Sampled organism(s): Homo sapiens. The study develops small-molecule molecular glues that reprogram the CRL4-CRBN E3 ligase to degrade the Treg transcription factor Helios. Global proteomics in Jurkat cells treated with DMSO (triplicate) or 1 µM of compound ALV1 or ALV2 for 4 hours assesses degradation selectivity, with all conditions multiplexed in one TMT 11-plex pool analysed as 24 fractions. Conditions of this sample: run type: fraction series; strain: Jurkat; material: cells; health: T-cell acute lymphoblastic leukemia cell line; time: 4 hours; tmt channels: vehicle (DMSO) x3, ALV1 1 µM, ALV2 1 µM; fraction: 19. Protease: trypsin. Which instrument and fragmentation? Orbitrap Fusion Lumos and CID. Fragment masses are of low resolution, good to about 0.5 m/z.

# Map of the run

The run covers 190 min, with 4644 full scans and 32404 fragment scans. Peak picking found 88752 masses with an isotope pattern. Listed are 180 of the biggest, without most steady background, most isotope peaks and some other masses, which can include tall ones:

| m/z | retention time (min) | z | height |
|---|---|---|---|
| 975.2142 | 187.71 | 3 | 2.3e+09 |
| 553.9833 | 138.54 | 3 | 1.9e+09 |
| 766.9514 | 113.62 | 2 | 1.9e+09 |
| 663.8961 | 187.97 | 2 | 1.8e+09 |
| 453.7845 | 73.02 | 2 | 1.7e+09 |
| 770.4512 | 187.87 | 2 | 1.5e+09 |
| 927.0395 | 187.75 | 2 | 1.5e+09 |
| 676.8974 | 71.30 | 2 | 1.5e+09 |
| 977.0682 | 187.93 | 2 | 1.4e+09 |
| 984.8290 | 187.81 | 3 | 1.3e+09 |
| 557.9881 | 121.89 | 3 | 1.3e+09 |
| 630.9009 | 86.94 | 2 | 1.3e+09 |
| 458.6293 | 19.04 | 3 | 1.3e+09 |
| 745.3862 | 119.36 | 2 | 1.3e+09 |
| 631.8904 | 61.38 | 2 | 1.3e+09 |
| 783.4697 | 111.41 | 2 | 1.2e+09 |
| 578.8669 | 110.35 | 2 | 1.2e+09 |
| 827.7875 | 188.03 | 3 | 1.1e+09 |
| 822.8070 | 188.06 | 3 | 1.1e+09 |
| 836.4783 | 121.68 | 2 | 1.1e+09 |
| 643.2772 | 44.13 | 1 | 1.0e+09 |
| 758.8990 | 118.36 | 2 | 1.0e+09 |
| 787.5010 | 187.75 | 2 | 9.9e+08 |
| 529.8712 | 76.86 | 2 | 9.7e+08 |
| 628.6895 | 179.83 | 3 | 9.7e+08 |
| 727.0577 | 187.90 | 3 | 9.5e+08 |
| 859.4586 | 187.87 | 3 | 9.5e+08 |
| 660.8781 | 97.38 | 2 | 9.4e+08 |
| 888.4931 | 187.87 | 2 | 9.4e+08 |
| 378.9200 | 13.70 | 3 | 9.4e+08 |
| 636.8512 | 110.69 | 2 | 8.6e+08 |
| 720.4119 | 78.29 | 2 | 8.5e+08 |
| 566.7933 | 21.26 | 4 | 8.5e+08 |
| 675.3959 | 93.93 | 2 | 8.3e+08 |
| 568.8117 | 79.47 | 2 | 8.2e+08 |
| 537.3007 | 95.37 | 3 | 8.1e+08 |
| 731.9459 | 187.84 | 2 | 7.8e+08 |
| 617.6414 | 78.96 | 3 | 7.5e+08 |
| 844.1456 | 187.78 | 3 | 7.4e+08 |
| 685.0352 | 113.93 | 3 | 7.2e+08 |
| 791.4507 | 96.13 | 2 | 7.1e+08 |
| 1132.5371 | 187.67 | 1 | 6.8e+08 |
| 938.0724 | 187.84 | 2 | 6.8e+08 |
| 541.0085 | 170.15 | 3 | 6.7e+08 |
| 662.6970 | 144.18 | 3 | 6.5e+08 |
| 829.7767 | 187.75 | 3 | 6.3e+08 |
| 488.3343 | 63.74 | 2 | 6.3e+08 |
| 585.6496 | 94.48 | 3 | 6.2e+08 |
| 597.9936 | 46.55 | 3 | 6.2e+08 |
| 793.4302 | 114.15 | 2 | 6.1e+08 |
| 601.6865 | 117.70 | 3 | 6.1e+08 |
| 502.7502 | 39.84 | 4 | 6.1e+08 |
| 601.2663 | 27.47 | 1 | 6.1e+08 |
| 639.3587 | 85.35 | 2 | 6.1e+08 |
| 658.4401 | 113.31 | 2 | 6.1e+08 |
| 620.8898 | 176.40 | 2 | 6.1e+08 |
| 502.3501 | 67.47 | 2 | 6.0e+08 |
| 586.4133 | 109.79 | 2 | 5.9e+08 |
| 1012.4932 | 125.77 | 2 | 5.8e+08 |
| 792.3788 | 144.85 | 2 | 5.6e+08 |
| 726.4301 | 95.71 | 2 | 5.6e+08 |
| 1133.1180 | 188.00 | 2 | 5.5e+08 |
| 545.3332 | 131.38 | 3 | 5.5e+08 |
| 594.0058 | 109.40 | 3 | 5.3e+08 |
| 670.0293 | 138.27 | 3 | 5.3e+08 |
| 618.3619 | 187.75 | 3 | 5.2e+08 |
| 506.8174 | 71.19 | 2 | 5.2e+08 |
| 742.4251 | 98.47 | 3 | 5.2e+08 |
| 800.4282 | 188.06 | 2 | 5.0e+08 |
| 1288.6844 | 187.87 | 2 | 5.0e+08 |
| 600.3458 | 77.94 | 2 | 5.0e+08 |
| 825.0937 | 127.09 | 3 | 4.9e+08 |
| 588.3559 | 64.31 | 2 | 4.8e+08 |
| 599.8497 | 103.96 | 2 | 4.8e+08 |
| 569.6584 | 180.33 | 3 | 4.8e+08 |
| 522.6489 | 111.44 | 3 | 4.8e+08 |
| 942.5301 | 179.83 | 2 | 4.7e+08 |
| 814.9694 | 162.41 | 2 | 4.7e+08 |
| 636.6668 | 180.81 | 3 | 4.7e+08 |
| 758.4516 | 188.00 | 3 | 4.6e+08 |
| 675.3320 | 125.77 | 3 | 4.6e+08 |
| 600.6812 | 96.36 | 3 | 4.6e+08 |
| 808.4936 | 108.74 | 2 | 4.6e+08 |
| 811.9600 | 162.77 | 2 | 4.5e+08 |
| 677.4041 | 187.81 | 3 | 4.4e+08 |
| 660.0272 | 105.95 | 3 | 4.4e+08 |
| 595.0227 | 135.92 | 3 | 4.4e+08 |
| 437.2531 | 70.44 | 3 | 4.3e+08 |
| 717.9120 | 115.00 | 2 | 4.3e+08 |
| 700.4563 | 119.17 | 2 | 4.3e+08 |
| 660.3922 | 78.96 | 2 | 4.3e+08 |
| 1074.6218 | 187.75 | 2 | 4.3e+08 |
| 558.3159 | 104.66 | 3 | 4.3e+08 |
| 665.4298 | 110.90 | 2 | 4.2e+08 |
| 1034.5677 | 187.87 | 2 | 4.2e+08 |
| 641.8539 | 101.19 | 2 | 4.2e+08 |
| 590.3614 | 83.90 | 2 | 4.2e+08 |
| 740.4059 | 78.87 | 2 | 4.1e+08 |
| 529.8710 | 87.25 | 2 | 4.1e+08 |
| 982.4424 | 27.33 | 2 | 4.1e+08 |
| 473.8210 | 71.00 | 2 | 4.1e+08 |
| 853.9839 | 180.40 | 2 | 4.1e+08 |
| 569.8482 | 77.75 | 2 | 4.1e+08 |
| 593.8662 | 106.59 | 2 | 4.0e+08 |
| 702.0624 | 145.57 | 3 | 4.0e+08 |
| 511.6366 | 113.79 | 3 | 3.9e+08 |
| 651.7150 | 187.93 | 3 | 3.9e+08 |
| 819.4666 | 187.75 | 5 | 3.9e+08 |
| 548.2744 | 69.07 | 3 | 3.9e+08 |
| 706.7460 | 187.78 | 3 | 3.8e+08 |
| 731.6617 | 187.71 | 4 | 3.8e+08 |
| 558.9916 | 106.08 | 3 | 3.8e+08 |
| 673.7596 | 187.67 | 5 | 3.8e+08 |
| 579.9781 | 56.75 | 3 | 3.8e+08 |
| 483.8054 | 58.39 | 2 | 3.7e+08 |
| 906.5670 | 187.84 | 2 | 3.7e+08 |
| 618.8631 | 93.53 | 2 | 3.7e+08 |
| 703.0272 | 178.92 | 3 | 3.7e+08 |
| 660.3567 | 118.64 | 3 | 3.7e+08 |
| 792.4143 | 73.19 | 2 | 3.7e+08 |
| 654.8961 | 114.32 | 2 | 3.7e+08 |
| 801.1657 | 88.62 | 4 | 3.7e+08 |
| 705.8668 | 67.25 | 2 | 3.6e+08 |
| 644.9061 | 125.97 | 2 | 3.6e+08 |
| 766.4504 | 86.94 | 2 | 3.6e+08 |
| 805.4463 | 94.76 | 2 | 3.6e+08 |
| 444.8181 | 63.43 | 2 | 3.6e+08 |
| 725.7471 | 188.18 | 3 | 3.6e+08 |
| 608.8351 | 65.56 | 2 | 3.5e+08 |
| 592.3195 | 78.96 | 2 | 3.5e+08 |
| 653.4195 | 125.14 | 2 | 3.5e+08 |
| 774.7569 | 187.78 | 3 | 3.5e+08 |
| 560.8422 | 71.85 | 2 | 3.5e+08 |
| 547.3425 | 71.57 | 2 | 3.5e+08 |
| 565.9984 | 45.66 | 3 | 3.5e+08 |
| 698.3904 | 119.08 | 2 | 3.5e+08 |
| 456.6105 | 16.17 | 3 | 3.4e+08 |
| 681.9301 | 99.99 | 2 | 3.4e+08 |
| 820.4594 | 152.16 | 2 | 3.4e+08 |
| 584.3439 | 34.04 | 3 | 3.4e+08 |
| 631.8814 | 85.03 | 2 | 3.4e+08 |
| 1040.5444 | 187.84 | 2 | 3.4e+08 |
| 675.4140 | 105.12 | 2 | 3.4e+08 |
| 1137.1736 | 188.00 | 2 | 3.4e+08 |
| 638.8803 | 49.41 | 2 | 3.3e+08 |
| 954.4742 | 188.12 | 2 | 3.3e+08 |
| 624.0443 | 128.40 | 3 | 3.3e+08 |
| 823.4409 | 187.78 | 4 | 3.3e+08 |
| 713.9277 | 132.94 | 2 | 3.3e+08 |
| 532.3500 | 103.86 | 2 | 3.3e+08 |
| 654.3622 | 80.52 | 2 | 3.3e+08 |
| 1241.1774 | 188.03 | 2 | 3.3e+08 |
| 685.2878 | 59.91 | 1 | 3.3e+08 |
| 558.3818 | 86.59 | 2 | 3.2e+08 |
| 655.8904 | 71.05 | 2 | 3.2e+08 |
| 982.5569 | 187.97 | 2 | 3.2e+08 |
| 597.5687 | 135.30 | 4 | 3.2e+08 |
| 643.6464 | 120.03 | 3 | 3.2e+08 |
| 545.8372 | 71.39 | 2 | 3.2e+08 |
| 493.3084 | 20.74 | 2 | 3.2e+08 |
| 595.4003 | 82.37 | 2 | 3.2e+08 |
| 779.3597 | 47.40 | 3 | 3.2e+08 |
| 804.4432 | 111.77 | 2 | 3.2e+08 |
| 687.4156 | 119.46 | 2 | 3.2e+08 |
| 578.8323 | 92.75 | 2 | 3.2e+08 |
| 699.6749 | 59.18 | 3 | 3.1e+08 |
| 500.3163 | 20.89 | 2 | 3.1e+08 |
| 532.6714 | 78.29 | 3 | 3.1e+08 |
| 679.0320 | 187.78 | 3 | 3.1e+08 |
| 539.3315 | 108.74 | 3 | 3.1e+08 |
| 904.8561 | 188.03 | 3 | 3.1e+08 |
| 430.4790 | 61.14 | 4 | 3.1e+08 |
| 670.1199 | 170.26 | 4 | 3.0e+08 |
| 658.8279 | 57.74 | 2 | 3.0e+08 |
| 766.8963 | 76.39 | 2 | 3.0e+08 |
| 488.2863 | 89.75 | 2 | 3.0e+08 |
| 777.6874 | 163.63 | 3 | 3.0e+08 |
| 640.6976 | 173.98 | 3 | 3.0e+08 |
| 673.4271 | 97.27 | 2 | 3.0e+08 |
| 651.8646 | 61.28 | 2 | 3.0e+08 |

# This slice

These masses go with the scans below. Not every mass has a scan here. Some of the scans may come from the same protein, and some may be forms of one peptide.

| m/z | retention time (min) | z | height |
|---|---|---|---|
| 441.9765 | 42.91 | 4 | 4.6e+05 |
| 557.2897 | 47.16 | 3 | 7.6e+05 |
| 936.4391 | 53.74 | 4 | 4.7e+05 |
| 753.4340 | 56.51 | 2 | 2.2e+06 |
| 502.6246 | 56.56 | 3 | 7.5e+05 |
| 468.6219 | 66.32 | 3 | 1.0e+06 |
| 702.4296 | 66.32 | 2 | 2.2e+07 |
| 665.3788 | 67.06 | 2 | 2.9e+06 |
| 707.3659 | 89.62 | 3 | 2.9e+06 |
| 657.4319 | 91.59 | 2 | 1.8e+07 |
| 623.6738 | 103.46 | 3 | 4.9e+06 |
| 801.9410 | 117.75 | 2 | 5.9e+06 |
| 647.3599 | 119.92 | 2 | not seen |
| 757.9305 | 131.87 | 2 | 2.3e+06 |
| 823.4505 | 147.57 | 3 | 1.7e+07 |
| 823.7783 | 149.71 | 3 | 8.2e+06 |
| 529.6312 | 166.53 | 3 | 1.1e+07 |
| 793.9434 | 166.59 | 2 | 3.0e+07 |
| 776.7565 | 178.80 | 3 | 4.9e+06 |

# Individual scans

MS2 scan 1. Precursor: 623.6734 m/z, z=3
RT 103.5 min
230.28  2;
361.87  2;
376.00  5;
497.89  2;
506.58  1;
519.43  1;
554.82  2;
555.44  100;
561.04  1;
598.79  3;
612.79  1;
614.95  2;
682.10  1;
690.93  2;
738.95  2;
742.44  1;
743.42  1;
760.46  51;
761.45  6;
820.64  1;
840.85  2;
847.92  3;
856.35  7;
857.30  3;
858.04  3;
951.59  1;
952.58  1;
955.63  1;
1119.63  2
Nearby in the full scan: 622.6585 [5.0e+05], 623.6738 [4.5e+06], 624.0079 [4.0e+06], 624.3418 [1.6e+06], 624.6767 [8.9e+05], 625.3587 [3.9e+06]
Putative peptide: [TMT6plex]-YK[TMT6plex]PFDPSSWQR
Est. probability: 99%
Assigned peaks:
376.00 → b2^2+
555.44 → b5^2+
690.93 → b8^2+
760.46 → y6
761.45 → y6 13C
1119.63 → y9

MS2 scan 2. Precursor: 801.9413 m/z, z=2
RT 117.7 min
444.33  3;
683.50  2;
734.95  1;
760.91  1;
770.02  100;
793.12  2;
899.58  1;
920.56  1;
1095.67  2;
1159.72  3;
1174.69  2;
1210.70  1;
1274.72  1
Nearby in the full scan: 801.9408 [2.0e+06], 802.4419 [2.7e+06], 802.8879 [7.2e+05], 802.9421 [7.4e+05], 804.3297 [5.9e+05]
Putative peptide: [TMT6plex]-VDM[Oxidation]LSEINIAPR
Est. probability: 90%
Assigned peaks:
444.33 → b2
683.50 → y6
793.12 → p-18^2+
899.58 → y8
920.56 → b6
1159.72 → y10
1274.72 → y11

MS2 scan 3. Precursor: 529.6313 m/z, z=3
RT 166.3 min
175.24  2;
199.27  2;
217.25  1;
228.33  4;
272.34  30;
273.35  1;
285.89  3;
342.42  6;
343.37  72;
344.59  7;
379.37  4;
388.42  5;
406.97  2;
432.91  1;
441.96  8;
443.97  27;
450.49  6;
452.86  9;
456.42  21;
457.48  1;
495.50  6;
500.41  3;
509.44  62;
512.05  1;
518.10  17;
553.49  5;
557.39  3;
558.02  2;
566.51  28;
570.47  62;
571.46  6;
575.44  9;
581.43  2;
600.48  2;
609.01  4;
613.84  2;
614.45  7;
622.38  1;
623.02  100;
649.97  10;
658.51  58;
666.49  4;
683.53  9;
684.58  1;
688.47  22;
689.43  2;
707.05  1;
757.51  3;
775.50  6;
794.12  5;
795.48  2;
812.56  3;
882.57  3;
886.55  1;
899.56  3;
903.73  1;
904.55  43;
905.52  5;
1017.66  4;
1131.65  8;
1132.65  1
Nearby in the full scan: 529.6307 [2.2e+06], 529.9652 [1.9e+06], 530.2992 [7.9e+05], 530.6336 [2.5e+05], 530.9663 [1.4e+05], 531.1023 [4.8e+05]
Relative to scan 2, the neutral mass is about 16.00 Da lighter. Shared peaks include that scan's y6 and y8. Shifted by that mass: that scan's b6 to 904.55.
Putative peptide: [TMT6plex]-VDMLSEINIAPR
Est. probability: 99%
Assigned peaks:
175.24 → y1
272.34 → y2
285.89 → y5^2+
342.42 → y6^2+
343.37 → y3
406.97 → y7^2+
443.97 → b6-18^2+
450.49 → y8^2+
452.86 → b6^2+
456.42 → y4
457.48 → y4 13C
500.41 → b7-18^2+
509.44 → b7^2+
553.49 → y5-17
566.51 → b8^2+
570.47 → y5
571.46 → y5 13C
575.44 → b3
623.02 → b9^2+
658.51 → b10^2+
666.49 → y6-17
683.53 → y6
684.58 → y6 13C
688.47 → b4
689.43 → b4 13C
757.51 → b5-18
775.50 → b5
812.56 → y7
882.57 → y8-17
899.56 → y8
904.55 → b6
905.52 → b6 13C
1017.66 → b7
1131.65 → b8
1132.65 → b8 13C

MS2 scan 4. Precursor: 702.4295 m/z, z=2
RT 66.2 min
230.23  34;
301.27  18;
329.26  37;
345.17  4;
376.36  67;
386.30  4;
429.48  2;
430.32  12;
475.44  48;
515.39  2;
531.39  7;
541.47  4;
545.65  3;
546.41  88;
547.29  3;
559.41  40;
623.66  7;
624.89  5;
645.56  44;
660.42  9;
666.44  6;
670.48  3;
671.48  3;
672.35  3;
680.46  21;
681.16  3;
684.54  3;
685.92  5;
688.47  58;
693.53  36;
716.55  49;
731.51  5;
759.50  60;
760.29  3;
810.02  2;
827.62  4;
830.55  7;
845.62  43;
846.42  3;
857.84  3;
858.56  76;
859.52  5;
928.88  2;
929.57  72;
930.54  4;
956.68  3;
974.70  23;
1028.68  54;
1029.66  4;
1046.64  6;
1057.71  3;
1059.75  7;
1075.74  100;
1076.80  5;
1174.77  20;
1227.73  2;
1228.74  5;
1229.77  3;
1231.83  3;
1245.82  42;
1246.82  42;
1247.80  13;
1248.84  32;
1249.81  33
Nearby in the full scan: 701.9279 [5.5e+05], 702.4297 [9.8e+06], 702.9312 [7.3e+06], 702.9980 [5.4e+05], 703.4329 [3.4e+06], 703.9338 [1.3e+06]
Putative peptide: [TMT6plex]-VTEEAVAVK[TMT6plex]
Est. probability: 99%
Assigned peaks:
301.27 → a1
329.26 → b1
376.36 → y1
430.32 → b2
475.44 → y2
531.39 → a3
541.47 → b3-18
546.41 → y3
547.29 → y3 13C
559.41 → b3
645.56 → y4
660.42 → a4
670.48 → b4-18
671.48 → b4-17
688.47 → b4
693.53 → p-18^2+
716.55 → y5
731.51 → a5
759.50 → b5
827.62 → y6-18
830.55 → a6
845.62 → y6
846.42 → y6 13C
858.56 → b6
859.52 → b6 13C
929.57 → b7
930.54 → b7 13C
956.68 → y7-18
974.70 → y7
1028.68 → b8
1029.66 → b8 13C
1057.71 → y8-18
1075.74 → y8
1076.80 → y8 13C

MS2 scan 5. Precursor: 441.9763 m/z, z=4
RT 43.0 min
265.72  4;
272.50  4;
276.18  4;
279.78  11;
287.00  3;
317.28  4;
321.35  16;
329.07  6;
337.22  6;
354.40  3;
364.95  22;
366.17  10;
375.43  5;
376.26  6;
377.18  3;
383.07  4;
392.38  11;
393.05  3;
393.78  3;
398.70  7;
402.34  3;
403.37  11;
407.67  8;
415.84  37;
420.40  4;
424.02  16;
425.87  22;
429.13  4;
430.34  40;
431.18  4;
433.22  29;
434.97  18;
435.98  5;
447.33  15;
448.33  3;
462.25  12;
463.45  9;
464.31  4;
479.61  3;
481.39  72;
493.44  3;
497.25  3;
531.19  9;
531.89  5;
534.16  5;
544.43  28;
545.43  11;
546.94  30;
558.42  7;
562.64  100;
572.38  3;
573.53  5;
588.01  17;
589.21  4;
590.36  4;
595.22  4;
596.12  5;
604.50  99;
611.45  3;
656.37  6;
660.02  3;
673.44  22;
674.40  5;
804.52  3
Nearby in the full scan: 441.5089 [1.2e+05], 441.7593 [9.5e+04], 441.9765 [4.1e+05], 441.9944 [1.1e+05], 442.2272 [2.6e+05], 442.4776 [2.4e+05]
Putative peptide: [TMT6plex]-SLQDMMVHQHGPR
Est. probability: 99%
Assigned peaks:
279.78 → b3^2+
317.28 → b1
321.35 → y8^3+
329.07 → y3
364.95 → y9^3+
415.84 → y7^2+
430.34 → b2
431.18 → b2 13C
481.39 → y8^2+
531.19 → b12^3+
546.94 → y9^2+
558.42 → b3
604.50 → y10^2+
673.44 → b4
674.40 → b4 13C
804.52 → b5

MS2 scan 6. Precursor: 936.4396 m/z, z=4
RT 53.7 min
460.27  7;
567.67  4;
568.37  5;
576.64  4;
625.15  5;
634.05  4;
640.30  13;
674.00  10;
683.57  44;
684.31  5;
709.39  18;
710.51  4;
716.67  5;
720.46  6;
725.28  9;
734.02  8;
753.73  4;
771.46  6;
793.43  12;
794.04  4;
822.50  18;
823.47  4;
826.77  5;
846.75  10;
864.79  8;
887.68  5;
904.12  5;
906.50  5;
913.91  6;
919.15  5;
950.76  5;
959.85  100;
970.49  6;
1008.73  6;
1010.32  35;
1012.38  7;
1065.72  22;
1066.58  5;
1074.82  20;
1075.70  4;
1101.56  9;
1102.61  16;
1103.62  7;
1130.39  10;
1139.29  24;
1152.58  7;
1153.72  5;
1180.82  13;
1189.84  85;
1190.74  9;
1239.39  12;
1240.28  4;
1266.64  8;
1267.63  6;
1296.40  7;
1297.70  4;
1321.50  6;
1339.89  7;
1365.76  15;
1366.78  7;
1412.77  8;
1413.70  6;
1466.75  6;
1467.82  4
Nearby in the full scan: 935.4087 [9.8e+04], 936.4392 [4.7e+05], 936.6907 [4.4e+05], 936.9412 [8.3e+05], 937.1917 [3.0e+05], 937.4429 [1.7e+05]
Putative peptide: [TMT6plex]-NYSDLDQSNVTEETPEGEEHHPVADTENK[TMT6plex]
Est. probability: 99%
Assigned peaks:
640.30 → y15^3+
674.00 → y16^3+
683.57 → b10^2+
709.39 → b4
710.51 → b4 13C
720.46 → y4
734.02 → b11^2+
793.43 → y19^3+
822.50 → b5
823.47 → b5 13C
846.75 → y13^2+
906.50 → y6
959.85 → y15^2+
1010.32 → y16^2+
1065.72 → y17-18^2+ or b7
1074.82 → y17^2+
1102.61 → y8
1103.62 → y8 13C
1139.29 → y18^2+
1152.58 → b8
1153.72 → b8 13C
1180.82 → y19-18^2+
1189.84 → y19^2+
1239.39 → y20^2+
1266.64 → b9
1267.63 → b9 13C
1296.40 → y21^2+
1339.89 → y22^2+
1365.76 → b10
1366.78 → b10 13C
1466.75 → b11
1467.82 → b11 13C

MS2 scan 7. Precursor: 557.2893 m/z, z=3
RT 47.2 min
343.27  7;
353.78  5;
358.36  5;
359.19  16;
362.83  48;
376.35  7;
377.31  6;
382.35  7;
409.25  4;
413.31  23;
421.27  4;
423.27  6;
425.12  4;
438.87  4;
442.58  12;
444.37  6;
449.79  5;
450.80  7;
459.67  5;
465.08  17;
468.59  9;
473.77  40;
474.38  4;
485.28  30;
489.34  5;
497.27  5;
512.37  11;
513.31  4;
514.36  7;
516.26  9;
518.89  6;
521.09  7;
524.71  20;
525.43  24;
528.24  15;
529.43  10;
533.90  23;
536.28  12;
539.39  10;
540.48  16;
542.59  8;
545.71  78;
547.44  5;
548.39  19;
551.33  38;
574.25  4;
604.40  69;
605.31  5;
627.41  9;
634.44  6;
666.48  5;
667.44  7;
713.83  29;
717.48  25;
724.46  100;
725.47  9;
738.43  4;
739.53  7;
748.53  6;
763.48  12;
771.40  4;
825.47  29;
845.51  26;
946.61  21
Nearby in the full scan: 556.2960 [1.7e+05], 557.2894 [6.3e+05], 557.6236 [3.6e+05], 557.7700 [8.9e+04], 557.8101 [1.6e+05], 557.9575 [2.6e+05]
Putative peptide: [TMT6plex]-QMDLQTPDSHLR
Est. probability: 99%
Assigned peaks:
358.36 → b1
362.83 → y6^2+
413.31 → y7^2+
473.77 → b6^2+
489.34 → b2
512.37 → y4
533.90 → y9^2+
551.33 → p-18^3+
604.40 → b3
605.31 → b3 13C
627.41 → y5
717.48 → b4
724.46 → y6
725.47 → y6 13C
748.53 → b11^2+
825.47 → y7
845.51 → b5
946.61 → b6

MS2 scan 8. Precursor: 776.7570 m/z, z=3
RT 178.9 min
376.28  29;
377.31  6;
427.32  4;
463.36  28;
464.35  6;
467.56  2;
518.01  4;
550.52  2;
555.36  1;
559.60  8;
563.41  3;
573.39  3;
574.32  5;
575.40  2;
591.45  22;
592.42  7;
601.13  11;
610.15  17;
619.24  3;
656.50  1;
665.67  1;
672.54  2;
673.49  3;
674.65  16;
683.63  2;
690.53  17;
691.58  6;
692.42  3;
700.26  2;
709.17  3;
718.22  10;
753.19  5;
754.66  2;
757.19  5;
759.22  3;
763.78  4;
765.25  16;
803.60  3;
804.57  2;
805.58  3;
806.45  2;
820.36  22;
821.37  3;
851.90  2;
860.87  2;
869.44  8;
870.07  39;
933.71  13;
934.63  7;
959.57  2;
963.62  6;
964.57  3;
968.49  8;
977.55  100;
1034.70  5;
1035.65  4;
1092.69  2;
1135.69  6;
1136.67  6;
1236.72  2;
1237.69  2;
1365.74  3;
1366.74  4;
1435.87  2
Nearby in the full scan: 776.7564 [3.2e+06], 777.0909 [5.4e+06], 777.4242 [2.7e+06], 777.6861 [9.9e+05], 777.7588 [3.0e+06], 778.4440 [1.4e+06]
Putative peptide: [TMT6plex]-SFVEQLTTTEC[Carbamidomethyl]IVQSK[TMT6plex]
Est. probability: 99%
Assigned peaks:
376.28 → y1
377.31 → y1 13C
463.36 → y2
563.41 → b3
573.39 → y3-18
591.45 → y3
592.42 → y3 13C
610.15 → b9-18^2+
672.54 → y4-18
673.49 → y4-17
674.65 → b10-18^2+
690.53 → y4
691.58 → y4 13C
803.60 → y5
804.57 → y5 13C
820.36 → b5 or b12^2+
933.71 → b14^2+ or b6
963.62 → y6
964.57 → y6 13C
1034.70 → b7
1035.65 → b7 13C
1092.69 → y7
1135.69 → b8
1236.72 → b9
1365.74 → b10

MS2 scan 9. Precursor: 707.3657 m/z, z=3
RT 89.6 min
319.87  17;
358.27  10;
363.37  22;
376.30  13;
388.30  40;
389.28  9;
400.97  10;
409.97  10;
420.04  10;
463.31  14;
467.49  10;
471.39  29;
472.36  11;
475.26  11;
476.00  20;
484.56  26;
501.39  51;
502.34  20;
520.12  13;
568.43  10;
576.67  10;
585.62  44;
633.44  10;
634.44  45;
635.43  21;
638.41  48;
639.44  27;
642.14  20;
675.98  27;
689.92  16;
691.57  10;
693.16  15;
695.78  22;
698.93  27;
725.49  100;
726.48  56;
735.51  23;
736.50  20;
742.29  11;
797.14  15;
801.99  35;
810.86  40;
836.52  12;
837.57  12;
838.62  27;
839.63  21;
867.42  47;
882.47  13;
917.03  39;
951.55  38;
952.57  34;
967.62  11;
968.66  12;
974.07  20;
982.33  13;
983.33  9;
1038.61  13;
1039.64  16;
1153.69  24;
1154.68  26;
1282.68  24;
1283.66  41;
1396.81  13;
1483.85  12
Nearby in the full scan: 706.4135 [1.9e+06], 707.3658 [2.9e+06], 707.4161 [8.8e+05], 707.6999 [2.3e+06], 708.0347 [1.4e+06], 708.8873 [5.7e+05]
Putative peptide: [TMT6plex]-QIYTTDSDEISHIVNR
Est. probability: 99%
Assigned peaks:
319.87 → y5^2+
358.27 → b1
363.37 → y6^2+
388.30 → y3
389.28 → y3 13C
420.04 → y7^2+
471.39 → b2
472.36 → b2 13C
484.56 → y8^2+
501.39 → y4
502.34 → y4 13C
568.43 → b8-18^2+
585.62 → y10^2+
634.44 → b3
635.43 → b3 13C
638.41 → y5
642.14 → b9^2+
725.49 → y6
726.48 → y6 13C
735.51 → b4
810.86 → b12^2+
836.52 → b5
838.62 → y7
867.42 → b13^2+
951.55 → b6
967.62 → y8
1038.61 → b7
1153.69 → b8
1282.68 → b9

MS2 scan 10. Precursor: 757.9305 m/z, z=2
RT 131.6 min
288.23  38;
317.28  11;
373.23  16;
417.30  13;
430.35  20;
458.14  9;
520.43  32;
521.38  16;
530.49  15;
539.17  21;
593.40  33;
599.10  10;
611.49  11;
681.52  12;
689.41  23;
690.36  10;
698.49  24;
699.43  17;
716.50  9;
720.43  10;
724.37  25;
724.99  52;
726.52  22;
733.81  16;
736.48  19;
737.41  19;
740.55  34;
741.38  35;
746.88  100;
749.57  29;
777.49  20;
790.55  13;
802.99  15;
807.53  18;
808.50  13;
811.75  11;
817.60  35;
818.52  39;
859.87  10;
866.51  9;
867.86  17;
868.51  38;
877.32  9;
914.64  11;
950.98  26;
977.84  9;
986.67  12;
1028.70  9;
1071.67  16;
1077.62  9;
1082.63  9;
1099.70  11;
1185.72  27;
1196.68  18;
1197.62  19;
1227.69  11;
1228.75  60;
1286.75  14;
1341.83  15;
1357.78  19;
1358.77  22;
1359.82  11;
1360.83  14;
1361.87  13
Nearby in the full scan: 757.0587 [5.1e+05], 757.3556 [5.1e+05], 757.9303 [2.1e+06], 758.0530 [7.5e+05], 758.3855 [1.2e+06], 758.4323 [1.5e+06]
Putative peptide: [TMT6plex]-TGGPFQPLAEIR
Est. probability: 90%
Assigned peaks:
288.23 → y2
417.30 → y3 or a3
681.52 → y6-17
689.41 → b5
690.36 → b5 13C
698.49 → y6
817.60 → b6
914.64 → b7
1227.69 → b10

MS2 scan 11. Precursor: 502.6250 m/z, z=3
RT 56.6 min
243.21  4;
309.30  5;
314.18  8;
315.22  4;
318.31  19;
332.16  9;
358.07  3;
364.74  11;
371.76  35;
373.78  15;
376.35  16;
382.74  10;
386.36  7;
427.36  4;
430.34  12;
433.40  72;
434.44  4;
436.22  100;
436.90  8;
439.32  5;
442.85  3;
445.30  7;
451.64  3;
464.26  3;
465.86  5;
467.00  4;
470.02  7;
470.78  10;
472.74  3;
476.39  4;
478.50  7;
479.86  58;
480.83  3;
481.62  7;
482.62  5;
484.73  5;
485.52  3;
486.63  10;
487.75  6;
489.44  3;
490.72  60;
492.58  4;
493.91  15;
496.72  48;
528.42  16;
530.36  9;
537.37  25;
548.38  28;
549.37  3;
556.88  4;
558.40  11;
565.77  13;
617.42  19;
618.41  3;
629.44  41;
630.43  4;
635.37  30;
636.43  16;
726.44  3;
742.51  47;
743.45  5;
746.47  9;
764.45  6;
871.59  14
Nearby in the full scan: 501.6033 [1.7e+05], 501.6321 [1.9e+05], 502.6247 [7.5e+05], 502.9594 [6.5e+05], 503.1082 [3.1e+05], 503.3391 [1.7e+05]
Putative peptide: [TMT6plex]-QSLAIESDGK[TMT6plex]
Est. probability: 99%
Assigned peaks:
318.31 → y4^2+
371.76 → b5^2+
373.78 → y5-18^2+
376.35 → y1
382.74 → y5^2+
430.34 → y6-18^2+
433.40 → y2
434.44 → y2 13C
436.22 → b6^2+
439.32 → y6^2+
445.30 → b2
470.78 → b7-18^2+
479.86 → b7^2+
496.72 → p-18^3+
528.42 → b8-18^2+
530.36 → a3 or y3-18
537.37 → b8^2+
548.38 → y3
549.37 → y3 13C
558.40 → b3
617.42 → y4-18
629.44 → b4
630.43 → b4 13C
635.37 → y4
636.43 → y4 13C
742.51 → b5
743.45 → b5 13C
746.47 → y5-18
764.45 → y5
871.59 → b6

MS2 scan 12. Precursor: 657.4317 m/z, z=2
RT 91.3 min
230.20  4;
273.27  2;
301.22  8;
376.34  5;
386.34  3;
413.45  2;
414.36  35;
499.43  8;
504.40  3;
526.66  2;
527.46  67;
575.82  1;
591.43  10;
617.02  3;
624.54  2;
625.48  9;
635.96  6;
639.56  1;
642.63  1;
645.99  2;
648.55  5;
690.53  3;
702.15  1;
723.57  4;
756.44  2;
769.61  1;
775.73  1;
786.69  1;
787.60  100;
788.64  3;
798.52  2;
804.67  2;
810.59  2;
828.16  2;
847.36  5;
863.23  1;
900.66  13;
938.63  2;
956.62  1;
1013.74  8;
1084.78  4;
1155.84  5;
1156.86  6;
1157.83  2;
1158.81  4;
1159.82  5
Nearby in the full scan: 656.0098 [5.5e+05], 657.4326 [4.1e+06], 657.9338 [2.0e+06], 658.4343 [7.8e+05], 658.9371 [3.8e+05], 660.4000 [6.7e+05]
Putative peptide: [TMT6plex]-ALIPVSQK[TMT6plex]
Est. probability: 99%
Assigned peaks:
273.27 → a1
301.22 → b1
376.34 → y1
386.34 → a2
414.36 → b2
499.43 → a3
504.40 → y2
527.46 → b3
591.43 → y3
624.54 → b4
648.55 → p-18^2+
690.53 → y4
723.57 → b5
787.60 → y5
788.64 → y5 13C
810.59 → b6
900.66 → y6
938.63 → b7
1013.74 → y7

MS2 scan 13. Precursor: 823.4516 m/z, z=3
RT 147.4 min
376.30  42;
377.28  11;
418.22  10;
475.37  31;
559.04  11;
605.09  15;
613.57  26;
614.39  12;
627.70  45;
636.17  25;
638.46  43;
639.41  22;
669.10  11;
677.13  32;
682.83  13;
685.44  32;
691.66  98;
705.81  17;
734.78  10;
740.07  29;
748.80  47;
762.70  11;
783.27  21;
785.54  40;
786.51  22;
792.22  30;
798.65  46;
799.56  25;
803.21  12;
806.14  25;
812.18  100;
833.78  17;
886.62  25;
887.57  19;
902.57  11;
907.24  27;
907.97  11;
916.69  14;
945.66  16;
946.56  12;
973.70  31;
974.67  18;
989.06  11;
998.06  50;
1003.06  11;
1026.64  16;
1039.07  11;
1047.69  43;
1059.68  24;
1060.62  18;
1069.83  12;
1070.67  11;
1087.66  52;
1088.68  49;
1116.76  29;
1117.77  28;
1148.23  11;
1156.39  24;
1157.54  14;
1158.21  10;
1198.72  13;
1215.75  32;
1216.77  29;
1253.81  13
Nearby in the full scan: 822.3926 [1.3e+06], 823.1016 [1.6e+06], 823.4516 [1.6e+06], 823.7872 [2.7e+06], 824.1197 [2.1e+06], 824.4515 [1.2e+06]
Putative peptide: [TMT6plex]-TSPVAIFNGHQNSTFYVK[TMT6plex]
Est. probability: 99%
Assigned peaks:
376.30 → y1
377.28 → y1 13C
418.22 → b2
475.37 → y2
559.04 → b9^2+
627.70 → b10^2+
638.46 → y3
639.41 → y3 13C
677.13 → y9^2+
685.44 → b5
691.66 → b11^2+
748.80 → b12^2+
762.70 → y11^2+
785.54 → y4
786.51 → y4 13C
792.22 → b13^2+
798.65 → b6
799.56 → b6 13C
886.62 → y5
907.24 → b15-18^2+
945.66 → b7
946.56 → b7 13C
973.70 → y6
974.67 → y6 13C
1059.68 → b8
1060.62 → b8 13C
1069.83 → y17^2+
1087.66 → y7
1116.76 → b9
1198.72 → y8-17
1215.75 → y8
1216.77 → y8 13C
1253.81 → b10

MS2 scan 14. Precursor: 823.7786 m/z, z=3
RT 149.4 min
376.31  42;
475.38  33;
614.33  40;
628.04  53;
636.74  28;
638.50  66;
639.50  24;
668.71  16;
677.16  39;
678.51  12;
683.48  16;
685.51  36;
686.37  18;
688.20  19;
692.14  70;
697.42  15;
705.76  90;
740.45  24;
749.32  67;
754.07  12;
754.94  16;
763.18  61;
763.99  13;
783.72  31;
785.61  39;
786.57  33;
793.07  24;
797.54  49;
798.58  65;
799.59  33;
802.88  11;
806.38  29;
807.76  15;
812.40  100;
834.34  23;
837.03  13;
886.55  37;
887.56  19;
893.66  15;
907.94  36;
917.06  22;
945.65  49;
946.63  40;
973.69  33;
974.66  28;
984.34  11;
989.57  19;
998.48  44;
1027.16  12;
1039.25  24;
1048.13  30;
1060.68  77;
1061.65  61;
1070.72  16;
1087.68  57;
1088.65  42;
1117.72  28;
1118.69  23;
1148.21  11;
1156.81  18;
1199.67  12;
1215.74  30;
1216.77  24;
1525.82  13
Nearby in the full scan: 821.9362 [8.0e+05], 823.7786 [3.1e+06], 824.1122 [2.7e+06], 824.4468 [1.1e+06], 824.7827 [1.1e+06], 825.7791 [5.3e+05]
Compared with scan 13, this peptide measures about 0.98 Da heavier. Shared peaks include scan 13's y3, y4, y5, y6, y7, y8, y9^2+ and y11^2+.
Putative peptide: [TMT6plex]-TSPVAIFN[Deamidated]GHQNSTFYVK[TMT6plex]
Est. probability: 95%
Assigned peaks:
376.31 → y1
475.38 → y2
614.33 → b4
628.04 → b10^2+
638.50 → y3
639.50 → y3 13C
677.16 → y9^2+
685.51 → b5
686.37 → b5 13C
692.14 → b11^2+
705.76 → y10^2+
749.32 → b12^2+
754.07 → y11-18^2+
763.18 → y11^2+
785.61 → y4
798.58 → b6
799.59 → b6 13C
886.55 → y5
887.56 → y5 13C
945.65 → b7
973.69 → y6
998.48 → b16^2+
1060.68 → b8
1061.65 → b8 13C
1087.68 → y7
1088.65 → y7 13C
1117.72 → b9
1118.69 → b9 13C
1215.74 → y8
1216.77 → y8 13C

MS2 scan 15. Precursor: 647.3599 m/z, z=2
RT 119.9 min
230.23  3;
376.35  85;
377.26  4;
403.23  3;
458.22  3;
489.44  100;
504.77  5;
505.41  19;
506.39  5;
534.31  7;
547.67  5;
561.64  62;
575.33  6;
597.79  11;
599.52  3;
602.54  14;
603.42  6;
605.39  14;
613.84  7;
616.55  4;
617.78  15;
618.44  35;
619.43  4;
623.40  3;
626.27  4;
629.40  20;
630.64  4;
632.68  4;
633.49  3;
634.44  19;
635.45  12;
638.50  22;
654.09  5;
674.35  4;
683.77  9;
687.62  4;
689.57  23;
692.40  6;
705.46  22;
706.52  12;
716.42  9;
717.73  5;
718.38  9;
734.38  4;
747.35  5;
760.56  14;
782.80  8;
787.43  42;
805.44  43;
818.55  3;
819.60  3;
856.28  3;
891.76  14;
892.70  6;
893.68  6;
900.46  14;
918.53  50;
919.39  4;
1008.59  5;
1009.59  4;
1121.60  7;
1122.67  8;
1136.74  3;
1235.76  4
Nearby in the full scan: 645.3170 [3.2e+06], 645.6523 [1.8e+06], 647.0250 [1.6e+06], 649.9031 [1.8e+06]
Putative peptide: AAEMMASLLK[TMT6plex]
Est. probability: 99%
Assigned peaks:
376.35 → y1
377.26 → y1 13C
403.23 → b4
489.44 → y2
534.31 → b5
602.54 → y3
603.42 → y3 13C
605.39 → b6
638.50 → p-18^2+
674.35 → b7-18
689.57 → y4
692.40 → b7
760.56 → y5
787.43 → b8-18
805.44 → b8
891.76 → y6
892.70 → y6 13C
900.46 → b9-18
918.53 → b9
919.39 → b9 13C

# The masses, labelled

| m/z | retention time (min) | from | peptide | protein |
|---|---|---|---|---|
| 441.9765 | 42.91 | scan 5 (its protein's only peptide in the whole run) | [TMT6plex]-SLQDMMVHQHGPR | BCL9 (rests on one peptide) |
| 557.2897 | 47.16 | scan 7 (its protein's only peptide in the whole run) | [TMT6plex]-QMDLQTPDSHLR | PLEKHO1 (rests on one peptide) |
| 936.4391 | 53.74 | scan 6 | [TMT6plex]-NYSDLDQSNVTEETPEGEEHHPVADTENK[TMT6plex] | SERBP1 |
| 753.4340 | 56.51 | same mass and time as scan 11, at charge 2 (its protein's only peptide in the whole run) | [TMT6plex]-QSLAIESDGK[TMT6plex] | PCTP (rests on one peptide) |
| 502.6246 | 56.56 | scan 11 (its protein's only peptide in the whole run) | [TMT6plex]-QSLAIESDGK[TMT6plex] | PCTP (rests on one peptide) |
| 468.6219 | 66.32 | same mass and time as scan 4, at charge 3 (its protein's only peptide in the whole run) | [TMT6plex]-VTEEAVAVK[TMT6plex] | CHEK1 (rests on one peptide) |
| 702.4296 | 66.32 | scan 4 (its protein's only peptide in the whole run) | [TMT6plex]-VTEEAVAVK[TMT6plex] | CHEK1 (rests on one peptide) |
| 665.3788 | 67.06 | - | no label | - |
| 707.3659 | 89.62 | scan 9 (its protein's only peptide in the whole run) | [TMT6plex]-QIYTTDSDEISHIVNR | ETAA1 (rests on one peptide) |
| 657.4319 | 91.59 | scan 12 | [TMT6plex]-ALIPVSQK[TMT6plex] | DTL |
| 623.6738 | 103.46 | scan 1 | [TMT6plex]-YK[TMT6plex]PFDPSSWQR | SAMD9 |
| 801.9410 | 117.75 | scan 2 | [TMT6plex]-VDM[Oxidation]LSEINIAPR | CNOT1 |
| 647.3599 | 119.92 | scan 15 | AAEMMASLLK[TMT6plex] | KIF5B |
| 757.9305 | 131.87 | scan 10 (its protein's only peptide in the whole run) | [TMT6plex]-TGGPFQPLAEIR | LENG9 (rests on one peptide) |
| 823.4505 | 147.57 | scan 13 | [TMT6plex]-TSPVAIFNGHQNSTFYVK[TMT6plex] | DTL |
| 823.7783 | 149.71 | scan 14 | [TMT6plex]-TSPVAIFN[Deamidated]GHQNSTFYVK[TMT6plex] | DTL |
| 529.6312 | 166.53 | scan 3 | [TMT6plex]-VDMLSEINIAPR | CNOT1 |
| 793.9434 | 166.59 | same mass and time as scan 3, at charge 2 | [TMT6plex]-VDMLSEINIAPR | CNOT1 |
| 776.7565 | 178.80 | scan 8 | [TMT6plex]-SFVEQLTTTEC[Carbamidomethyl]IVQSK[TMT6plex] | SSH2 |

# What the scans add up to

- Scans 12, 13 and 14: 2 peptides of Denticleless protein homolog (DTL, Q9NZJ0). These scans cover residues 305-322 and 530-537 of its 730 residues.